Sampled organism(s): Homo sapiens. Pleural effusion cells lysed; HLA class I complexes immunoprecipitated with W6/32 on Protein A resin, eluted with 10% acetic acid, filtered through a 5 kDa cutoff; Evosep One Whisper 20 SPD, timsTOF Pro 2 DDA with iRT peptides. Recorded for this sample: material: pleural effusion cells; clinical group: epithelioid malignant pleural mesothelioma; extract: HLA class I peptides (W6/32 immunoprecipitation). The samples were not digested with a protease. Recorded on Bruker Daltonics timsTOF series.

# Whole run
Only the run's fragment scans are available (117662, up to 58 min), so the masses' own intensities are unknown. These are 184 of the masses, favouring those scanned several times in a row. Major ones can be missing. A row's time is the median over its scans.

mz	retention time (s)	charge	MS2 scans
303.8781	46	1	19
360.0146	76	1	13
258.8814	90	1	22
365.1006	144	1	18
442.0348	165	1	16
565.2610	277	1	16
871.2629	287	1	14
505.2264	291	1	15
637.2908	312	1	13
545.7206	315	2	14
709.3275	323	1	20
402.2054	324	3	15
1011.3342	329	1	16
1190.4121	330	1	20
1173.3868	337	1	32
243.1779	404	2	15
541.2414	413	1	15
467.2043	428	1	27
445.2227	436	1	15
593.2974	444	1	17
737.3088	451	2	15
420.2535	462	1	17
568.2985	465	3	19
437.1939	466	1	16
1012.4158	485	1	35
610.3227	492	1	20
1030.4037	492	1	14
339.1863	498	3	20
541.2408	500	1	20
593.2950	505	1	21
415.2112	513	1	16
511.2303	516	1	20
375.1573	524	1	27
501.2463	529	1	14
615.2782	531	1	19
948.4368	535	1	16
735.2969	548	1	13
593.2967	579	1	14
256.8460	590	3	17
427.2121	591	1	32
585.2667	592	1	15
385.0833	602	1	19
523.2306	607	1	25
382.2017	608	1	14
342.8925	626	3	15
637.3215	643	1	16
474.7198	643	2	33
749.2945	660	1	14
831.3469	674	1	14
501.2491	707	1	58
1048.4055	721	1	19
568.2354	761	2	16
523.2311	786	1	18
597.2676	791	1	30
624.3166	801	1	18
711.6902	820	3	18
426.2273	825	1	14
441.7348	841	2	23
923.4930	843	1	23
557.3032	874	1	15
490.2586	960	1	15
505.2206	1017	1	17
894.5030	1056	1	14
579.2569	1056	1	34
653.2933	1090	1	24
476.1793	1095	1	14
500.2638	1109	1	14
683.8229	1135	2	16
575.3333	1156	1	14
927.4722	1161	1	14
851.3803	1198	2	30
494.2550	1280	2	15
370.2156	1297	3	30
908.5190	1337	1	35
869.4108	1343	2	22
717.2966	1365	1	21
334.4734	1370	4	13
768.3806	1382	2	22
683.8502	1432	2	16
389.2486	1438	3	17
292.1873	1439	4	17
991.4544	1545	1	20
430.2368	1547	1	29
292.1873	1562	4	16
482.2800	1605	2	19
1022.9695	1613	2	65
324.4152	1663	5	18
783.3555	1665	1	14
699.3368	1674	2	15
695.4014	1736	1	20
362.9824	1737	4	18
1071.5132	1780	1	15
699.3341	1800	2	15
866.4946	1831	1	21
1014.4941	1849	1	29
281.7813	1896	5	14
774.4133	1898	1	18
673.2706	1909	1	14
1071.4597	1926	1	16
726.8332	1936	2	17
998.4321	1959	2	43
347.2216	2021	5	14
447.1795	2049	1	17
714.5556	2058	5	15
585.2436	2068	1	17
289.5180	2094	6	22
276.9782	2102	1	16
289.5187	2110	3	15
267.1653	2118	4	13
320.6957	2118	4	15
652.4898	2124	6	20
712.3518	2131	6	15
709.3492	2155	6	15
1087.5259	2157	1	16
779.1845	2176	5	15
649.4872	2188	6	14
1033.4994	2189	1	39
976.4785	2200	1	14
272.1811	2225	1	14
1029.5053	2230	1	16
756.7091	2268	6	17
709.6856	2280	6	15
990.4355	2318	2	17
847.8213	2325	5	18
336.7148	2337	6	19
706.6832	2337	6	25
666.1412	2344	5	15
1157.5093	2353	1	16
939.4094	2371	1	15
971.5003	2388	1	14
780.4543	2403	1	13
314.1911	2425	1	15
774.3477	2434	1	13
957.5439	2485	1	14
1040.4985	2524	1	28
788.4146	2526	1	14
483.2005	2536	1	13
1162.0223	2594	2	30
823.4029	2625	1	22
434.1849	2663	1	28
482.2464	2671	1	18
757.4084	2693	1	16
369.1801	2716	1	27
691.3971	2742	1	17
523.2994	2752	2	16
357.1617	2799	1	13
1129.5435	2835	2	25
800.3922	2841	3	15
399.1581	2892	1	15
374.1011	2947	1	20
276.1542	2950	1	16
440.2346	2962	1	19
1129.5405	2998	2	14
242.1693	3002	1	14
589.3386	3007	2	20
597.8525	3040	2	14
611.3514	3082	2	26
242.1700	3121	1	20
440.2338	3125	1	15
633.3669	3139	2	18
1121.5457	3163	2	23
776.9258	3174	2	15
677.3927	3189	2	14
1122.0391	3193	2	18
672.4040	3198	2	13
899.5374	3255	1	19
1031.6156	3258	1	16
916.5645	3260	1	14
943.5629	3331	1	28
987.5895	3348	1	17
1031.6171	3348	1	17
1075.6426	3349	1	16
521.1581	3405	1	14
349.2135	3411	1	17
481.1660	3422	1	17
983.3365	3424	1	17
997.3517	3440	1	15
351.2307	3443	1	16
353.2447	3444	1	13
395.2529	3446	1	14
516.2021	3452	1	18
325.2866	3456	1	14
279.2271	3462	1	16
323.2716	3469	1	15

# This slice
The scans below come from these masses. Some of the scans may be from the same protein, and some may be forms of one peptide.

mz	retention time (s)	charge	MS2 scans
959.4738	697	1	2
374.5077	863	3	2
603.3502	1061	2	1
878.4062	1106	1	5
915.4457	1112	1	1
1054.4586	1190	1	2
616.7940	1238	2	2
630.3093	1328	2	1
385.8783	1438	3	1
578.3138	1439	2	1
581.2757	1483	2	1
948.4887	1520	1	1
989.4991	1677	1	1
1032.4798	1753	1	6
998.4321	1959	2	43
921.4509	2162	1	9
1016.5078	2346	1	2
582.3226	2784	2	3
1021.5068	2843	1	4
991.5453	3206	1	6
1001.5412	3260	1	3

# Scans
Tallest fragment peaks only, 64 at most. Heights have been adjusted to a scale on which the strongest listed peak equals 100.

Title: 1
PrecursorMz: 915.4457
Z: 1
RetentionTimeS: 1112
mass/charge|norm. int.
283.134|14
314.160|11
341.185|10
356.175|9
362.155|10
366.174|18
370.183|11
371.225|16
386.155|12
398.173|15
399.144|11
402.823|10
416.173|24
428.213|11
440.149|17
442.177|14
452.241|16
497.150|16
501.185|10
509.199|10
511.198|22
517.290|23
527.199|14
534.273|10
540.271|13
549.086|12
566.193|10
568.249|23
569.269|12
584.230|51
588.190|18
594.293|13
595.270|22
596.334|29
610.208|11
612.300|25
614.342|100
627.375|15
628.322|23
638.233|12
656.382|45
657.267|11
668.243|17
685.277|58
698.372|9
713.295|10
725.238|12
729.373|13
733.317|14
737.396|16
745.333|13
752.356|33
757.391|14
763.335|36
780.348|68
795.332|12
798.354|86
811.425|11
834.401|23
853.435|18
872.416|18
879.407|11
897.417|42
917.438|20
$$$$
Match: GEDPQGTLV
Match confidence: 0.90
Peak labels: 283.134: internal PQG; 371.225: y4-H2O; 399.144: b4; 509.199: b5-H2O; 517.290: y5; 527.199: b5; 584.230: b6; 596.334: y6-H2O; 614.342: y6; 657.267: a7; 668.243: b7-NH3; 685.277: b7; 729.373: y7; 780.348: b8-H2O; 798.354: b8; 897.417: precursor-H2O

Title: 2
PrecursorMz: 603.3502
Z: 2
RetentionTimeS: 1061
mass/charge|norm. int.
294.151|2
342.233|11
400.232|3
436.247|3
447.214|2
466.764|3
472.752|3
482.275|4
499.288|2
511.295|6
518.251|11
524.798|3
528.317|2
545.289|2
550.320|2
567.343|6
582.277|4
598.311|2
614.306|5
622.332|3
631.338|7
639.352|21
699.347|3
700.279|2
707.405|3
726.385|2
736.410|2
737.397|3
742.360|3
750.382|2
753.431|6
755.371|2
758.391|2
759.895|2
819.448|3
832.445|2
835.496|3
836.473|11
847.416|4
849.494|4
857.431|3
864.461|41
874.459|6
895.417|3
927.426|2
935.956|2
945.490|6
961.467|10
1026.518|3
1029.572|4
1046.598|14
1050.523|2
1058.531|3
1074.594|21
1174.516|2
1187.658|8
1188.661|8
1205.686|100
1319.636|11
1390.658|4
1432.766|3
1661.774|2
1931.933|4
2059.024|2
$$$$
Match: REPKQPQPLL
Match confidence: 0.99
Peak labels: 342.233: y3; 436.247: internal PQPL; 472.752: b8-NH3(2+); 482.275: internal KQPQ; 511.295: b4; 550.320: y5-NH3; 567.343: y5; 622.332: b5-NH3; 639.352: b5; 736.410: b6; 836.473: a7; 864.461: b7; 1046.598: a9; 1074.594: b9; 1205.686: precursor

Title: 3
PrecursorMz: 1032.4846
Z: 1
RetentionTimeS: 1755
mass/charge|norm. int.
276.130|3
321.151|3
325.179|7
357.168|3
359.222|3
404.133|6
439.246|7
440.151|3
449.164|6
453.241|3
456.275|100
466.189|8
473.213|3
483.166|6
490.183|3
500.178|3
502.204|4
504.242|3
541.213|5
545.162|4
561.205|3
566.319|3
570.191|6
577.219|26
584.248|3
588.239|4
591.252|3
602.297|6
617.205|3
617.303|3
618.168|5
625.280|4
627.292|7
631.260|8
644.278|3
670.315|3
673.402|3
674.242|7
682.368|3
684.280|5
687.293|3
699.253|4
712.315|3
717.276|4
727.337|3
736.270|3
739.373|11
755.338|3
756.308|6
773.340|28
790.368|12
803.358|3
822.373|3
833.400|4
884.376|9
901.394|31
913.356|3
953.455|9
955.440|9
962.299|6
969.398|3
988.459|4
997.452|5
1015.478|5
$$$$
Match: FEDGQPVQL
Match confidence: 0.99
Peak labels: 325.179: internal QPV; 359.222: y3; 439.246: y4-NH3; 449.164: b4; 453.241: internal QPVQ; 456.275: y4; 577.219: b5; 755.338: b7-H2O; 756.308: b7-NH3; 773.340: b7; 884.376: b8-NH3; 901.394: b8; 1015.478: precursor-NH3

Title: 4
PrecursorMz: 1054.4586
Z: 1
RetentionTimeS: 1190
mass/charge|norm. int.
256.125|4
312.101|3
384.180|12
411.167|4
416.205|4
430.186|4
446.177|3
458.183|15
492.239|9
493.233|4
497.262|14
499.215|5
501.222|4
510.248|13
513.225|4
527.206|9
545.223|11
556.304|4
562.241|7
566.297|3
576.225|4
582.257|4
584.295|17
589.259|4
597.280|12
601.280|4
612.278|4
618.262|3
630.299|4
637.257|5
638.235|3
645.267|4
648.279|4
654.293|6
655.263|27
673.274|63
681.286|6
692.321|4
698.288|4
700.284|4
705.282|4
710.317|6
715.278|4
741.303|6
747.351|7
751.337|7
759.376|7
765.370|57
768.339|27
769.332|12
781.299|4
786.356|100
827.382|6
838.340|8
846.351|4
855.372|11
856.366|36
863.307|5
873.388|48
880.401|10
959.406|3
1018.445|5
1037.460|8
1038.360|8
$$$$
Match: SSDPASQLSY
Match confidence: 0.99
Peak labels: 256.125: internal PAS; 384.180: internal PASQ; 416.205: internal SQLS; 430.186: a5; 458.183: b5; 492.239: y4-H2O; 497.262: internal PASQL; 510.248: y4; 527.206: b6-H2O; 545.223: b6; 584.295: internal PASQLS; 597.280: y5; 655.263: b7-H2O; 673.274: b7; 747.351: y7-H2O; 765.370: y7; 768.339: b8-H2O; 769.332: b8-NH3; 786.356: b8; 855.372: b9-H2O; 856.366: b9-NH3; 873.388: b9; 880.401: y8

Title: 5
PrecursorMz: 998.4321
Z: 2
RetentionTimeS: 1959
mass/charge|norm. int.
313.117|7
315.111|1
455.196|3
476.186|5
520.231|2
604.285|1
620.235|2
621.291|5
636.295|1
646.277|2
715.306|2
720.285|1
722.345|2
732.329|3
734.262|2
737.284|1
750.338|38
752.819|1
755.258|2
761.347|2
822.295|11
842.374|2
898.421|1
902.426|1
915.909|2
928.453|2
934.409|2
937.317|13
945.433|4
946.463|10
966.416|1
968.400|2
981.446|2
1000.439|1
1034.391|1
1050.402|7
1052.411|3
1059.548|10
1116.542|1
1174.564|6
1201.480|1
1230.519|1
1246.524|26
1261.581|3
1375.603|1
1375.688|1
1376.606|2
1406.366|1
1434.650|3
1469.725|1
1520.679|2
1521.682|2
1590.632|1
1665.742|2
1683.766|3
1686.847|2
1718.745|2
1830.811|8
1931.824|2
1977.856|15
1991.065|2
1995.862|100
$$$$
Match: unassigned

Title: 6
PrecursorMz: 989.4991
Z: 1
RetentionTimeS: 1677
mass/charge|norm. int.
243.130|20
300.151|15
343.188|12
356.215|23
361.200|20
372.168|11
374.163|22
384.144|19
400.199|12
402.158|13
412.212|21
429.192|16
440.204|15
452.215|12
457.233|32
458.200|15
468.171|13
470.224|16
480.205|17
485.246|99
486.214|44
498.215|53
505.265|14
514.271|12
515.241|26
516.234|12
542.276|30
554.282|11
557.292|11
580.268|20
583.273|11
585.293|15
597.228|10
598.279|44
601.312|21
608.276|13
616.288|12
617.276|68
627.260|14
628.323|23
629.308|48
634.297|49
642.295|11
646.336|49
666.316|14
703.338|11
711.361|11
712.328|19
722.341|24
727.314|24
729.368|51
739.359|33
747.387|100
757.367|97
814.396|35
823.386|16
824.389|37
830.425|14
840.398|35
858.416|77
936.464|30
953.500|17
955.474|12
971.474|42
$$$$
Match: IELEGSQTL
Match confidence: 0.99
Peak labels: 243.130: b2; 300.151: internal LEG; 356.215: b3; 361.200: y3; 372.168: internal ELE; 374.163: internal GSQT; 402.158: internal EGSQ; 429.192: internal ELEG; 485.246: b4; 505.265: y5; 542.276: b5; 601.312: a6; 616.288: y6-H2O; 617.276: y6-NH3; 629.308: b6; 634.297: y6; 729.368: y7-H2O; 739.359: b7-H2O; 747.387: y7; 757.367: b7; 830.425: a8; 840.398: b8-H2O; 858.416: b8; 971.474: precursor-H2O

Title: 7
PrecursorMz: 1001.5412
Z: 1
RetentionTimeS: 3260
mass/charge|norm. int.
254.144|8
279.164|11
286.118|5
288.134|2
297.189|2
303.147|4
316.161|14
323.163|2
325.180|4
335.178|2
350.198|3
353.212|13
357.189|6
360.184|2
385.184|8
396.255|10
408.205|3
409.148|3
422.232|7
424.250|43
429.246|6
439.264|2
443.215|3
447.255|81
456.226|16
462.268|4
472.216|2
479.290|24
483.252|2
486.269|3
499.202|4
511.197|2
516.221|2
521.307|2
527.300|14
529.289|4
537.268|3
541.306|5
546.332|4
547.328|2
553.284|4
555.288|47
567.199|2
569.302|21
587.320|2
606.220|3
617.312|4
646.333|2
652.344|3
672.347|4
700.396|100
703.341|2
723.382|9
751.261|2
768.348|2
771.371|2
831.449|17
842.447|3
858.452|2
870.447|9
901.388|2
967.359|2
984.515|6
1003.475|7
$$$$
Match: VAMPGVPAFL
Match confidence: 0.99
Peak labels: 254.144: internal PGV; 279.164: y2; 286.118: internal MPG; 316.161: internal PAF; 325.180: internal GVPA; 350.198: y3; 385.184: internal MPGV; 422.232: internal PGVPA; 429.246: y4-H2O; 447.255: y4; 456.226: b5; 527.300: a6; 537.268: b6-H2O; 546.332: y5; 547.328: y5 M+1; 555.288: b6; 569.302: internal PGVPAF; 652.344: b7; 700.396: y7; 723.382: b8; 831.449: y8; 842.447: a9; 870.447: b9; 984.515: precursor-NH3

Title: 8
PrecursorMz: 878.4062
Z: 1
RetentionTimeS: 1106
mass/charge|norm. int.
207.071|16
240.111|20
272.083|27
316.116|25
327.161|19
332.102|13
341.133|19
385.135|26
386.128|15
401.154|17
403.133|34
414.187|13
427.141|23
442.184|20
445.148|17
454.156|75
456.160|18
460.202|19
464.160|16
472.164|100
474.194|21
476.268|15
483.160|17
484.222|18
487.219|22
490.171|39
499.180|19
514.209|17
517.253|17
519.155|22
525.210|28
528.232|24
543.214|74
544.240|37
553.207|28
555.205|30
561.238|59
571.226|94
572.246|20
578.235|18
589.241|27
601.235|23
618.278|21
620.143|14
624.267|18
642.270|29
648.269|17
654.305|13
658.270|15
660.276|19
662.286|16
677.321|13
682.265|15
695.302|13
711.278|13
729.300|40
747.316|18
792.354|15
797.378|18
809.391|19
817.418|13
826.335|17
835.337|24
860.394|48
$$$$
Match: AEDSSVASL
Match confidence: 0.99
Peak labels: 316.116: b3; 332.102: internal EDS; 385.135: b4-H2O; 403.133: b4; 472.164: b5-H2O; 476.268: y5; 490.171: b5; 561.238: a6; 571.226: b6-H2O; 589.241: b6; 642.270: b7-H2O; 660.276: b7; 729.300: b8-H2O; 747.316: b8; 860.394: precursor-H2O

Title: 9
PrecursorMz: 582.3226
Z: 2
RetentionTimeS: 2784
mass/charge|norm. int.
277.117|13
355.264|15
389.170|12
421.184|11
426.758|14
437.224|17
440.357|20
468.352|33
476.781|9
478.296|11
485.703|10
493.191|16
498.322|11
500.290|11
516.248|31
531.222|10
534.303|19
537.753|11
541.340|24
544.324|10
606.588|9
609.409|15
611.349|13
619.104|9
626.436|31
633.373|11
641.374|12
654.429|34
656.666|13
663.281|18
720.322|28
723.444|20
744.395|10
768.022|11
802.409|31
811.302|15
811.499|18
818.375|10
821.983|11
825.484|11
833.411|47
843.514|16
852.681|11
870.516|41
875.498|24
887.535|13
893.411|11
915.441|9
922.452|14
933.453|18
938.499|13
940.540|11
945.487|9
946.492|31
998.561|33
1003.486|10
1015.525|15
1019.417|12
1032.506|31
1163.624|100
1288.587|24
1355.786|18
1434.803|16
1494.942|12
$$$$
Match: KIILWSEQF
Match confidence: 0.99
Peak labels: 277.117: y2-NH3; 355.264: b3; 426.758: b7-H2O(2+); 440.357: a4; 468.352: b4; 493.191: y4-NH3; 626.436: a5; 654.429: b5; 723.444: b6-H2O; 870.516: b7; 922.452: y7; 998.561: b8; 1163.624: precursor

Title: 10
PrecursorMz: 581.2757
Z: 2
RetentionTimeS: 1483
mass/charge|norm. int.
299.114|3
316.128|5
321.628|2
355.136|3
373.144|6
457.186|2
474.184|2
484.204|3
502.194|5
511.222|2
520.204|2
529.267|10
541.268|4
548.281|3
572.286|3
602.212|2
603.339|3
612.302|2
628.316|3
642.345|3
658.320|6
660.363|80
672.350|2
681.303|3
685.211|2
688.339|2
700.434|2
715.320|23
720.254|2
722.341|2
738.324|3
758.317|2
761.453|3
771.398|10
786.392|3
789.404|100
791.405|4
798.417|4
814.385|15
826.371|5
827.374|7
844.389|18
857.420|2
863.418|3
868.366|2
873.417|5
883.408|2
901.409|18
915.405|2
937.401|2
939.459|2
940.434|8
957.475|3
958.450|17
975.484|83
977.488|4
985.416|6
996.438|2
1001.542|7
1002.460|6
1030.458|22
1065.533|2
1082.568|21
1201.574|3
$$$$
Match: GEWEGRVSEL
Match confidence: 0.99
Peak labels: 316.128: internal EW; 355.136: b3-H2O; 373.144: b3; 502.194: b4; 572.286: precursor-H2O(2+); 603.339: y5; 642.345: y6-H2O; 660.363: y6; 715.320: b6; 771.398: y7-H2O; 786.392: a7; 789.404: y7; 814.385: b7; 873.417: a8; 883.408: b8-H2O; 901.409: b8; 957.475: y8-H2O; 958.450: y8-NH3; 975.484: y8; 1002.460: a9; 1030.458: b9

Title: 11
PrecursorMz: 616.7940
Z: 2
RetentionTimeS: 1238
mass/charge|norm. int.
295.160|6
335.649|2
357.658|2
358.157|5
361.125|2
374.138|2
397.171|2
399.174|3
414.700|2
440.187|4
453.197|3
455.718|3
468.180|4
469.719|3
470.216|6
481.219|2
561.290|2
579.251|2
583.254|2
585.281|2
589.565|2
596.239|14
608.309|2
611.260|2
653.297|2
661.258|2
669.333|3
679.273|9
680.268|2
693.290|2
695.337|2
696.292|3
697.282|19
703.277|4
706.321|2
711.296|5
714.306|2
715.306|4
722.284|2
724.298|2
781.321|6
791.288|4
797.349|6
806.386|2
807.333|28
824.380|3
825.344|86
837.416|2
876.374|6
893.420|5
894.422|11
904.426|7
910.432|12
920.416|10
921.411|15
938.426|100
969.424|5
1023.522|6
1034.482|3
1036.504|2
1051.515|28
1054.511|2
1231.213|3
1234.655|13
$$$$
Match: NTDHQTQLLY
Match confidence: 0.95
Peak labels: 295.160: y2; 440.187: a4; 468.180: b4; 469.719: b8(2+); 596.239: b5; 679.273: b6-H2O; 680.268: b6-NH3; 697.282: b6; 797.349: a7; 807.333: b7-H2O; 825.344: b7; 910.432: a8; 920.416: b8-H2O; 921.411: b8-NH3; 938.426: b8; 1023.522: a9; 1034.482: b9-NH3; 1051.515: b9

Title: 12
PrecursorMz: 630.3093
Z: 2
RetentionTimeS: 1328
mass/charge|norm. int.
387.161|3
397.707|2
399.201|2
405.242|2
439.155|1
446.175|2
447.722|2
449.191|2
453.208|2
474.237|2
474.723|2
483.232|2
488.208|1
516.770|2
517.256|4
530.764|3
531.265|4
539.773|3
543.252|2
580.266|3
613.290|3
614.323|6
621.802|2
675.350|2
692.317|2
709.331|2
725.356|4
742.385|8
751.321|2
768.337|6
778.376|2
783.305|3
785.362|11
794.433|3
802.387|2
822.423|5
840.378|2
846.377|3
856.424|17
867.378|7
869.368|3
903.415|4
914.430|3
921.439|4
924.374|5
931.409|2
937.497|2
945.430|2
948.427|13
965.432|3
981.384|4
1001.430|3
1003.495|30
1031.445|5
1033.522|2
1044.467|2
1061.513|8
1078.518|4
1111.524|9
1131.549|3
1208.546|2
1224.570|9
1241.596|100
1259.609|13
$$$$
Match: QQFNQRYLY
Match confidence: 0.99
Peak labels: 387.161: b3-NH3; 399.201: internal NQR; 474.723: b7-NH3(2+); 483.232: b7(2+); 530.764: b8-H2O(2+); 531.265: b8-NH3(2+); 539.773: b8(2+); 614.323: y4; 621.802: precursor-NH3(2+); 725.356: y5-NH3; 742.385: y5; 785.362: b6-NH3; 802.387: b6; 856.424: y6; 948.427: b7-NH3; 965.432: b7; 1003.495: y7; 1061.513: b8-NH3; 1078.518: b8; 1131.549: y8; 1259.609: precursor

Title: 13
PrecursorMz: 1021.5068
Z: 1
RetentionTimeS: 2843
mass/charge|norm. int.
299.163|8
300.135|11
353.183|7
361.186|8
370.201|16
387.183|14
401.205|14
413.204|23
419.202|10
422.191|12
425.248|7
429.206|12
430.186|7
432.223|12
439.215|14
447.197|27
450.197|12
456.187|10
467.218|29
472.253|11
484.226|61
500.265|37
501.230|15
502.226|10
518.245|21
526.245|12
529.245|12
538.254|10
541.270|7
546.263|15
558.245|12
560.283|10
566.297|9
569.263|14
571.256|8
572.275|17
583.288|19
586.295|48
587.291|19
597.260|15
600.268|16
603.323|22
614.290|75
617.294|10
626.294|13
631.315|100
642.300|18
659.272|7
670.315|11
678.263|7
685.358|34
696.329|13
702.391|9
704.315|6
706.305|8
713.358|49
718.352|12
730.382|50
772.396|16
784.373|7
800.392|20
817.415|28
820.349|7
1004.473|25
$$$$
Match: ALNANFVSW
Match confidence: 0.95
Peak labels: 299.163: b3; 353.183: b4-NH3; 361.186: internal NFV; 370.201: b4; 413.204: internal LNAN; 432.223: internal ANFV; 447.197: internal NANF; 467.218: b5-NH3; 484.226: b5; 538.254: y4; 603.323: a6; 614.290: b6-NH3; 631.315: b6; 702.391: a7; 706.305: y6-NH3; 713.358: b7-NH3; 730.382: b7; 800.392: b8-NH3; 817.415: b8; 820.349: y7-NH3; 1004.473: precursor-NH3

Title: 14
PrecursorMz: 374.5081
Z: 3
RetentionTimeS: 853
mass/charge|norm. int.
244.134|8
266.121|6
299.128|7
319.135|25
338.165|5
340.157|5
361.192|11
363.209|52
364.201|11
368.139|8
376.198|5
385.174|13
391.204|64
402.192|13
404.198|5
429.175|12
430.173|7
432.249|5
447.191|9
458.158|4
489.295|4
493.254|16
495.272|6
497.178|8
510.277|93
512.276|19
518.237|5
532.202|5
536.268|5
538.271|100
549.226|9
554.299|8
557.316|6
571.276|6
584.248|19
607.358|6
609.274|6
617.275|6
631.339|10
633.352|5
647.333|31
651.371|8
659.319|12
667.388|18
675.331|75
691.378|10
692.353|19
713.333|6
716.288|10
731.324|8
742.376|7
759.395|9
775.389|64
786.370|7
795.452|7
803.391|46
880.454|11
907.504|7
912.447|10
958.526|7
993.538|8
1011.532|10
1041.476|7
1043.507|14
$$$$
Match: RSFFHQHY
Match confidence: 0.99
Peak labels: 244.134: b2; 266.121: internal HQ; 319.135: y2; 338.165: b5(2+); 363.209: a3; 391.204: b3; 402.192: b6(2+); 429.175: y3-H2O; 430.173: y3-NH3; 447.191: y3; 510.277: a4; 538.271: b4; 584.248: y4; 647.333: a5; 675.331: b5; 731.324: y5; 775.389: a6; 786.370: b6-NH3; 803.391: b6

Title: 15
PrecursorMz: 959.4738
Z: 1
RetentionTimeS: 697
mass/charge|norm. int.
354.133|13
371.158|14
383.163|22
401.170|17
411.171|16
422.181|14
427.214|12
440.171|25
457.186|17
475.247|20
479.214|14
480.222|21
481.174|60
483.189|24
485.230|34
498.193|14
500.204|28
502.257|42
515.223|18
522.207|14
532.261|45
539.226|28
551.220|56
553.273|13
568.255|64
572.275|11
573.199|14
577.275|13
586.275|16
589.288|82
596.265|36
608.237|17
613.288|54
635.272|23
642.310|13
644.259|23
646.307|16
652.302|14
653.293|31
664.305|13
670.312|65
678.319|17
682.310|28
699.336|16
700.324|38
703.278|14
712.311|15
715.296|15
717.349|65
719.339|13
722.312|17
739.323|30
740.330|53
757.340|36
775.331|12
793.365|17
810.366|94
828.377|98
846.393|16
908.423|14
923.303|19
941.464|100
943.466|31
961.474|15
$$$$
Match: IEQGGQGSAL
Match confidence: 0.99
Peak labels: 371.158: internal QGGQ; 475.247: y5; 485.230: b5; 589.288: y7; 596.265: b6-NH3; 613.288: b6; 642.310: a7; 652.302: b7-H2O; 670.312: b7; 699.336: y8-H2O; 700.324: y8-NH3; 717.349: y8; 739.323: b8-H2O; 757.340: b8; 810.366: b9-H2O; 828.377: b9; 846.393: y9; 941.464: precursor-H2O

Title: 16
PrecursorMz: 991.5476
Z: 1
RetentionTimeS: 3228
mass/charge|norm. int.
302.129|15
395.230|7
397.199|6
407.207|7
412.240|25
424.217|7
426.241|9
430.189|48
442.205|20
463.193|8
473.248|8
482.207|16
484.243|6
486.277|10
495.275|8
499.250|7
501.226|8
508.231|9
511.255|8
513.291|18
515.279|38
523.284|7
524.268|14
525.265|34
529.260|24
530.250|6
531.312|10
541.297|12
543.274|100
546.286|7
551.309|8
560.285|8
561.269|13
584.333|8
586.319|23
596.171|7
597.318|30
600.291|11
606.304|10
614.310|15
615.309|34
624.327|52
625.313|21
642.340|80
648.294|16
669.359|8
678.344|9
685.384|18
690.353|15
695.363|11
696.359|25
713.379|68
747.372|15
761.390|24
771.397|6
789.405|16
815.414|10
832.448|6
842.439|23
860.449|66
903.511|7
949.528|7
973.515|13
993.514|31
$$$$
Match: TEAQLVAFL
Match confidence: 0.99
Peak labels: 302.129: b3; 430.189: b4; 515.279: a5; 525.265: b5-H2O; 543.274: b5; 624.327: b6-H2O; 625.313: b6-NH3; 642.340: b6; 685.384: a7; 695.363: b7-H2O; 696.359: b7-NH3; 713.379: b7; 832.448: a8; 842.439: b8-H2O; 860.449: b8; 973.515: precursor-H2O

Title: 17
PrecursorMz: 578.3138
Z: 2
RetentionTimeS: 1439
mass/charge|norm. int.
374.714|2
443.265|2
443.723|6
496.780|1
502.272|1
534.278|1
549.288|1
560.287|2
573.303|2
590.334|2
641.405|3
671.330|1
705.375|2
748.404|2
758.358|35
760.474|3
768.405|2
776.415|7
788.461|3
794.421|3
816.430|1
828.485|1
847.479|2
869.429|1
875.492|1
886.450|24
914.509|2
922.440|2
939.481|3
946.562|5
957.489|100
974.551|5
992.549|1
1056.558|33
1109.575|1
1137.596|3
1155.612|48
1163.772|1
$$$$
Match: VVAKSRFWY
Match confidence: 0.99
Peak labels: 443.265: internal AKSR; 641.405: b6; 671.330: y4; 758.358: y5; 869.429: y6-NH3; 886.450: y6; 939.481: y7-H2O; 946.562: a8; 957.489: y7; 974.551: b8; 1056.558: y8; 1155.612: precursor

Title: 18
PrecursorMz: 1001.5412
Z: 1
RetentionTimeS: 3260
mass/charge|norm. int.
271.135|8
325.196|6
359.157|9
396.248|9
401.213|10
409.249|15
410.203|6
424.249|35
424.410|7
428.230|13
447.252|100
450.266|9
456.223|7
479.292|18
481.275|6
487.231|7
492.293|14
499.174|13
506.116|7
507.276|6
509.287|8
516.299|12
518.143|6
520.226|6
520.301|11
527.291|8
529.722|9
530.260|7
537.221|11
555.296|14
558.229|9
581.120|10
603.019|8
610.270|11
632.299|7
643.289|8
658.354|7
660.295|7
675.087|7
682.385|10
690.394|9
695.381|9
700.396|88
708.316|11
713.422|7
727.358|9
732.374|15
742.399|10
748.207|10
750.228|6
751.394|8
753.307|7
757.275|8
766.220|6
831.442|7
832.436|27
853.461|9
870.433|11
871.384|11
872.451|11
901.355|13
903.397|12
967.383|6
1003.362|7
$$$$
The same precursor as scan 7 and at about the same time. Recurring here: scan 7's b5, b6, b9, y4, y7 and y8.
Match: VAMPGVPAFL
Match confidence: 0.99
Peak labels: 428.230: a5; 447.252: y4; 456.223: b5; 527.291: a6; 555.296: b6; 700.396: y7; 831.442: y8; 870.433: b9

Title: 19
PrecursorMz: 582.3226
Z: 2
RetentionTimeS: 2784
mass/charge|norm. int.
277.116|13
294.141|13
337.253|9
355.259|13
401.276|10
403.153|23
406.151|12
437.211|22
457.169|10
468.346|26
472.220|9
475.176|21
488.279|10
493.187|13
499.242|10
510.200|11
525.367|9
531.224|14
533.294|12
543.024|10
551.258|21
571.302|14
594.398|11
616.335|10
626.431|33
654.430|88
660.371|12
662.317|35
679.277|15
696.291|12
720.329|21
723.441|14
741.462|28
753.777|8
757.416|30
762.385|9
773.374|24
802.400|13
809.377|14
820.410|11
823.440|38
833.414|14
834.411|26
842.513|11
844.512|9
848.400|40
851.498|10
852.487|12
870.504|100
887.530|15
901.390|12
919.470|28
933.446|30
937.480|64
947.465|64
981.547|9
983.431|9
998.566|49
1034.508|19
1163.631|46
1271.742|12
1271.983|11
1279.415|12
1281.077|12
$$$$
Same precursor as scan 9 and at about the same time. The peaks in common include that scan's b3, b4, b5, b7 and b8.
Match: KIILWSEQF
Match confidence: 0.99
Peak labels: 277.116: y2-NH3; 294.141: y2; 337.253: b3-H2O; 355.259: b3; 403.153: internal WSE; 406.151: y3-NH3; 468.346: b4; 493.187: y4-NH3; 626.431: a5; 654.430: b5; 679.277: y5-NH3; 696.291: y5; 723.441: b6-H2O; 741.462: b6; 809.377: y6; 842.513: a7; 852.487: b7-H2O; 870.504: b7; 981.547: b8-NH3; 998.566: b8; 1163.631: precursor

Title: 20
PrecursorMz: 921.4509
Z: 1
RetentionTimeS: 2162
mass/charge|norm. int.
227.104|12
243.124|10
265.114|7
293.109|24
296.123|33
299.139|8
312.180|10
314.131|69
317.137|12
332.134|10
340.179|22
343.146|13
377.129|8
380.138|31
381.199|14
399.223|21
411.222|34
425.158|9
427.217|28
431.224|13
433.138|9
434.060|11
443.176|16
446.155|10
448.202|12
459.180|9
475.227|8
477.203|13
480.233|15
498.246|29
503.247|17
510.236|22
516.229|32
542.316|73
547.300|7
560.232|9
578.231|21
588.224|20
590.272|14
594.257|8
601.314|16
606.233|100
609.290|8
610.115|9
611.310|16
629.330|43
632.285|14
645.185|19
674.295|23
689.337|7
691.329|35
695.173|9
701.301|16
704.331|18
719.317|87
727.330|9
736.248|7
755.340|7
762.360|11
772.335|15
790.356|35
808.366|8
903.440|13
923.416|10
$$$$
Match: YESPEIAL
Match confidence: 0.99
Peak labels: 265.114: a2; 293.109: b2; 296.123: internal ESP-H2O; 314.131: internal ESP; 340.179: internal PEI; 380.138: b3; 411.222: internal PEIA; 427.217: internal SPEI; 443.176: internal ESPE; 459.180: b4-H2O; 477.203: b4; 542.316: y5; 578.231: a5; 588.224: b5-H2O; 606.233: b5; 629.330: y6; 691.329: a6; 701.301: b6-H2O; 719.317: b6; 762.360: a7; 772.335: b7-H2O; 790.356: b7; 903.440: precursor-H2O

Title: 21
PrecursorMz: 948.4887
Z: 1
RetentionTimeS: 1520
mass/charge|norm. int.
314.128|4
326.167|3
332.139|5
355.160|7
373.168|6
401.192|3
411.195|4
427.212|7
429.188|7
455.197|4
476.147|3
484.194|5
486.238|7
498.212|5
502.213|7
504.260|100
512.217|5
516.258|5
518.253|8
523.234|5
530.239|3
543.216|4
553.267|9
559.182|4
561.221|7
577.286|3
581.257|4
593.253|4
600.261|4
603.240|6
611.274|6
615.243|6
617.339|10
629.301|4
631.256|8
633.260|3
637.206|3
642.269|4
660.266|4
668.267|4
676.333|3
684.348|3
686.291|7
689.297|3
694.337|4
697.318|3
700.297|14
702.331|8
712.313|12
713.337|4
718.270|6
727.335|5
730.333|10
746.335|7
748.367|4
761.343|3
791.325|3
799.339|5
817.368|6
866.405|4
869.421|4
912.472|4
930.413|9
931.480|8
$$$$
Match: TETIPSTSL
Match confidence: 0.95
Peak labels: 332.139: b3; 373.168: internal PSTS; 427.212: b4-H2O; 486.238: y5-H2O; 504.260: y5; 617.339: y6; 629.301: b6; 730.333: b7; 817.368: b8

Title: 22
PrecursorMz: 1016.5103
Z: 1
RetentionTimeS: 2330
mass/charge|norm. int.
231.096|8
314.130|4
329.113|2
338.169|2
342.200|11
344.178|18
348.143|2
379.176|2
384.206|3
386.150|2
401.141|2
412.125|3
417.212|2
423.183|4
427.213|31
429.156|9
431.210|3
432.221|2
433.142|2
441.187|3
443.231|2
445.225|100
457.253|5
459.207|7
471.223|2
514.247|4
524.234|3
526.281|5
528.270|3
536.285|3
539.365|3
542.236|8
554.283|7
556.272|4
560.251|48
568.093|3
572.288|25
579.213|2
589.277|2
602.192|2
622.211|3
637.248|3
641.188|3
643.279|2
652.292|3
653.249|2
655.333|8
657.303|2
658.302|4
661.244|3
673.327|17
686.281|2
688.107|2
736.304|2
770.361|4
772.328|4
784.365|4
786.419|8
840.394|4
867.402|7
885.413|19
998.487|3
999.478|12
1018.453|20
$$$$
Match: TEILDPDTL
Match confidence: 0.99
Peak labels: 231.096: b2; 314.130: internal PDT; 342.200: internal ILD; 344.178: b3; 427.213: y4-H2O; 429.156: internal DPDT; 441.187: internal LDPD; 445.225: y4; 542.236: y5-H2O; 554.283: b5-H2O; 560.251: y5; 572.288: b5; 673.327: y6; 784.365: b7; 786.419: y7; 867.402: b8-H2O; 885.413: b8; 998.487: precursor-H2O; 999.478: precursor-NH3

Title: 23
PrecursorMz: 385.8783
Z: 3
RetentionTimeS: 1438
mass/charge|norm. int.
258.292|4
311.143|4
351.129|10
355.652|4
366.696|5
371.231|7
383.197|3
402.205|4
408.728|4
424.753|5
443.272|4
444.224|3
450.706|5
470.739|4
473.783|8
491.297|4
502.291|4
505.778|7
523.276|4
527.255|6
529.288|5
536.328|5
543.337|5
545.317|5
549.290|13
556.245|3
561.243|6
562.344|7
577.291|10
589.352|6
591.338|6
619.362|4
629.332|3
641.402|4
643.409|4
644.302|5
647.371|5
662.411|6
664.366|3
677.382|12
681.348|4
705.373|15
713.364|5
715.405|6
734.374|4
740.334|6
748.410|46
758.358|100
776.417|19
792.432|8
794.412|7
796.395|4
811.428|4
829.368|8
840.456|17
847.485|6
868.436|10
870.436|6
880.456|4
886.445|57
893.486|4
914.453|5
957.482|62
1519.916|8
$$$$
Same neutral mass as scan 17, in a different charge state and at about the same time. Recurring here: that scan's b6, y5, y6 and y7.
Match: VVAKSRFWY
Match confidence: 0.95
Peak labels: 443.272: internal AKSR; 470.739: y7-NH3(2+); 577.291: internal SRFW; 641.402: b6; 740.334: y5-H2O; 758.358: y5; 868.436: y6-H2O; 886.445: y6; 957.482: y7

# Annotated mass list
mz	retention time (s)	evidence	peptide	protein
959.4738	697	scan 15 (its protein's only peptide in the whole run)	IEQGGQGSAL	MBD2 (rests on one peptide)
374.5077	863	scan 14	RSFFHQHY	BAG6
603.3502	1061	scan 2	REPKQPQPLL	TNS3
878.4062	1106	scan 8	AEDSSVASL	ZNF76
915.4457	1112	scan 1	GEDPQGTLV	TNS3
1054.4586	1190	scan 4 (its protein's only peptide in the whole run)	SSDPASQLSY	FOXM1 (rests on one peptide)
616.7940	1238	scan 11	NTDHQTQLLY	RAD51
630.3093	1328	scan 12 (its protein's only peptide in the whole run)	QQFNQRYLY	WWP1 (rests on one peptide)
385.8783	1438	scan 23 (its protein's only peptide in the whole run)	VVAKSRFWY	RPL18A (rests on one peptide)
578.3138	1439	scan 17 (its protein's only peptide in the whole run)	VVAKSRFWY	RPL18A (rests on one peptide)
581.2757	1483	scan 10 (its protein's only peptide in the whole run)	GEWEGRVSEL	BICDL1 (rests on one peptide)
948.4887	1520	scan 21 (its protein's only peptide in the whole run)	TETIPSTSL	CHRNA6 (or a close relative) (rests on one peptide)
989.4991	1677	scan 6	IELEGSQTL	BCR
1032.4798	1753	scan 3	FEDGQPVQL	ZNF76
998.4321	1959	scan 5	no label	-
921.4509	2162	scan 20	YESPEIAL	CAB39
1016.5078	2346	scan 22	TEILDPDTL	PHF3
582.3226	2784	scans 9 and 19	KIILWSEQF	CAB39
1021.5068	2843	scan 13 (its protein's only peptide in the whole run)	ALNANFVSW	MRPL2 (rests on one peptide)
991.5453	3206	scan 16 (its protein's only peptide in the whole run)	TEAQLVAFL	CCDC71 (rests on one peptide)
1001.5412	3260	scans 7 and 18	VAMPGVPAFL	BAG6

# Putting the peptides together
- Scans 1 and 2: 2 peptides of Tensin-3 (TNS3, Q68CZ2). These scans cover residues 530-538 and 558-567 of its 1445 residues.
- Scans 3 and 8: 2 peptides of Zinc finger protein 76 (ZNF76, P36508). These scans cover residues 56-64 and 509-517 of its 570 residues.
- Scans 7, 14 and 18: 2 peptides of Large proline-rich protein BAG6 (BAG6, P46379). These scans cover residues 634-643 and 786-793 of its 1132 residues.
- Scans 9, 19 and 20: 2 peptides of Calcium-binding protein 39 (CAB39, Q9Y376). These scans cover residues 134-141 and 158-166 of its 341 residues.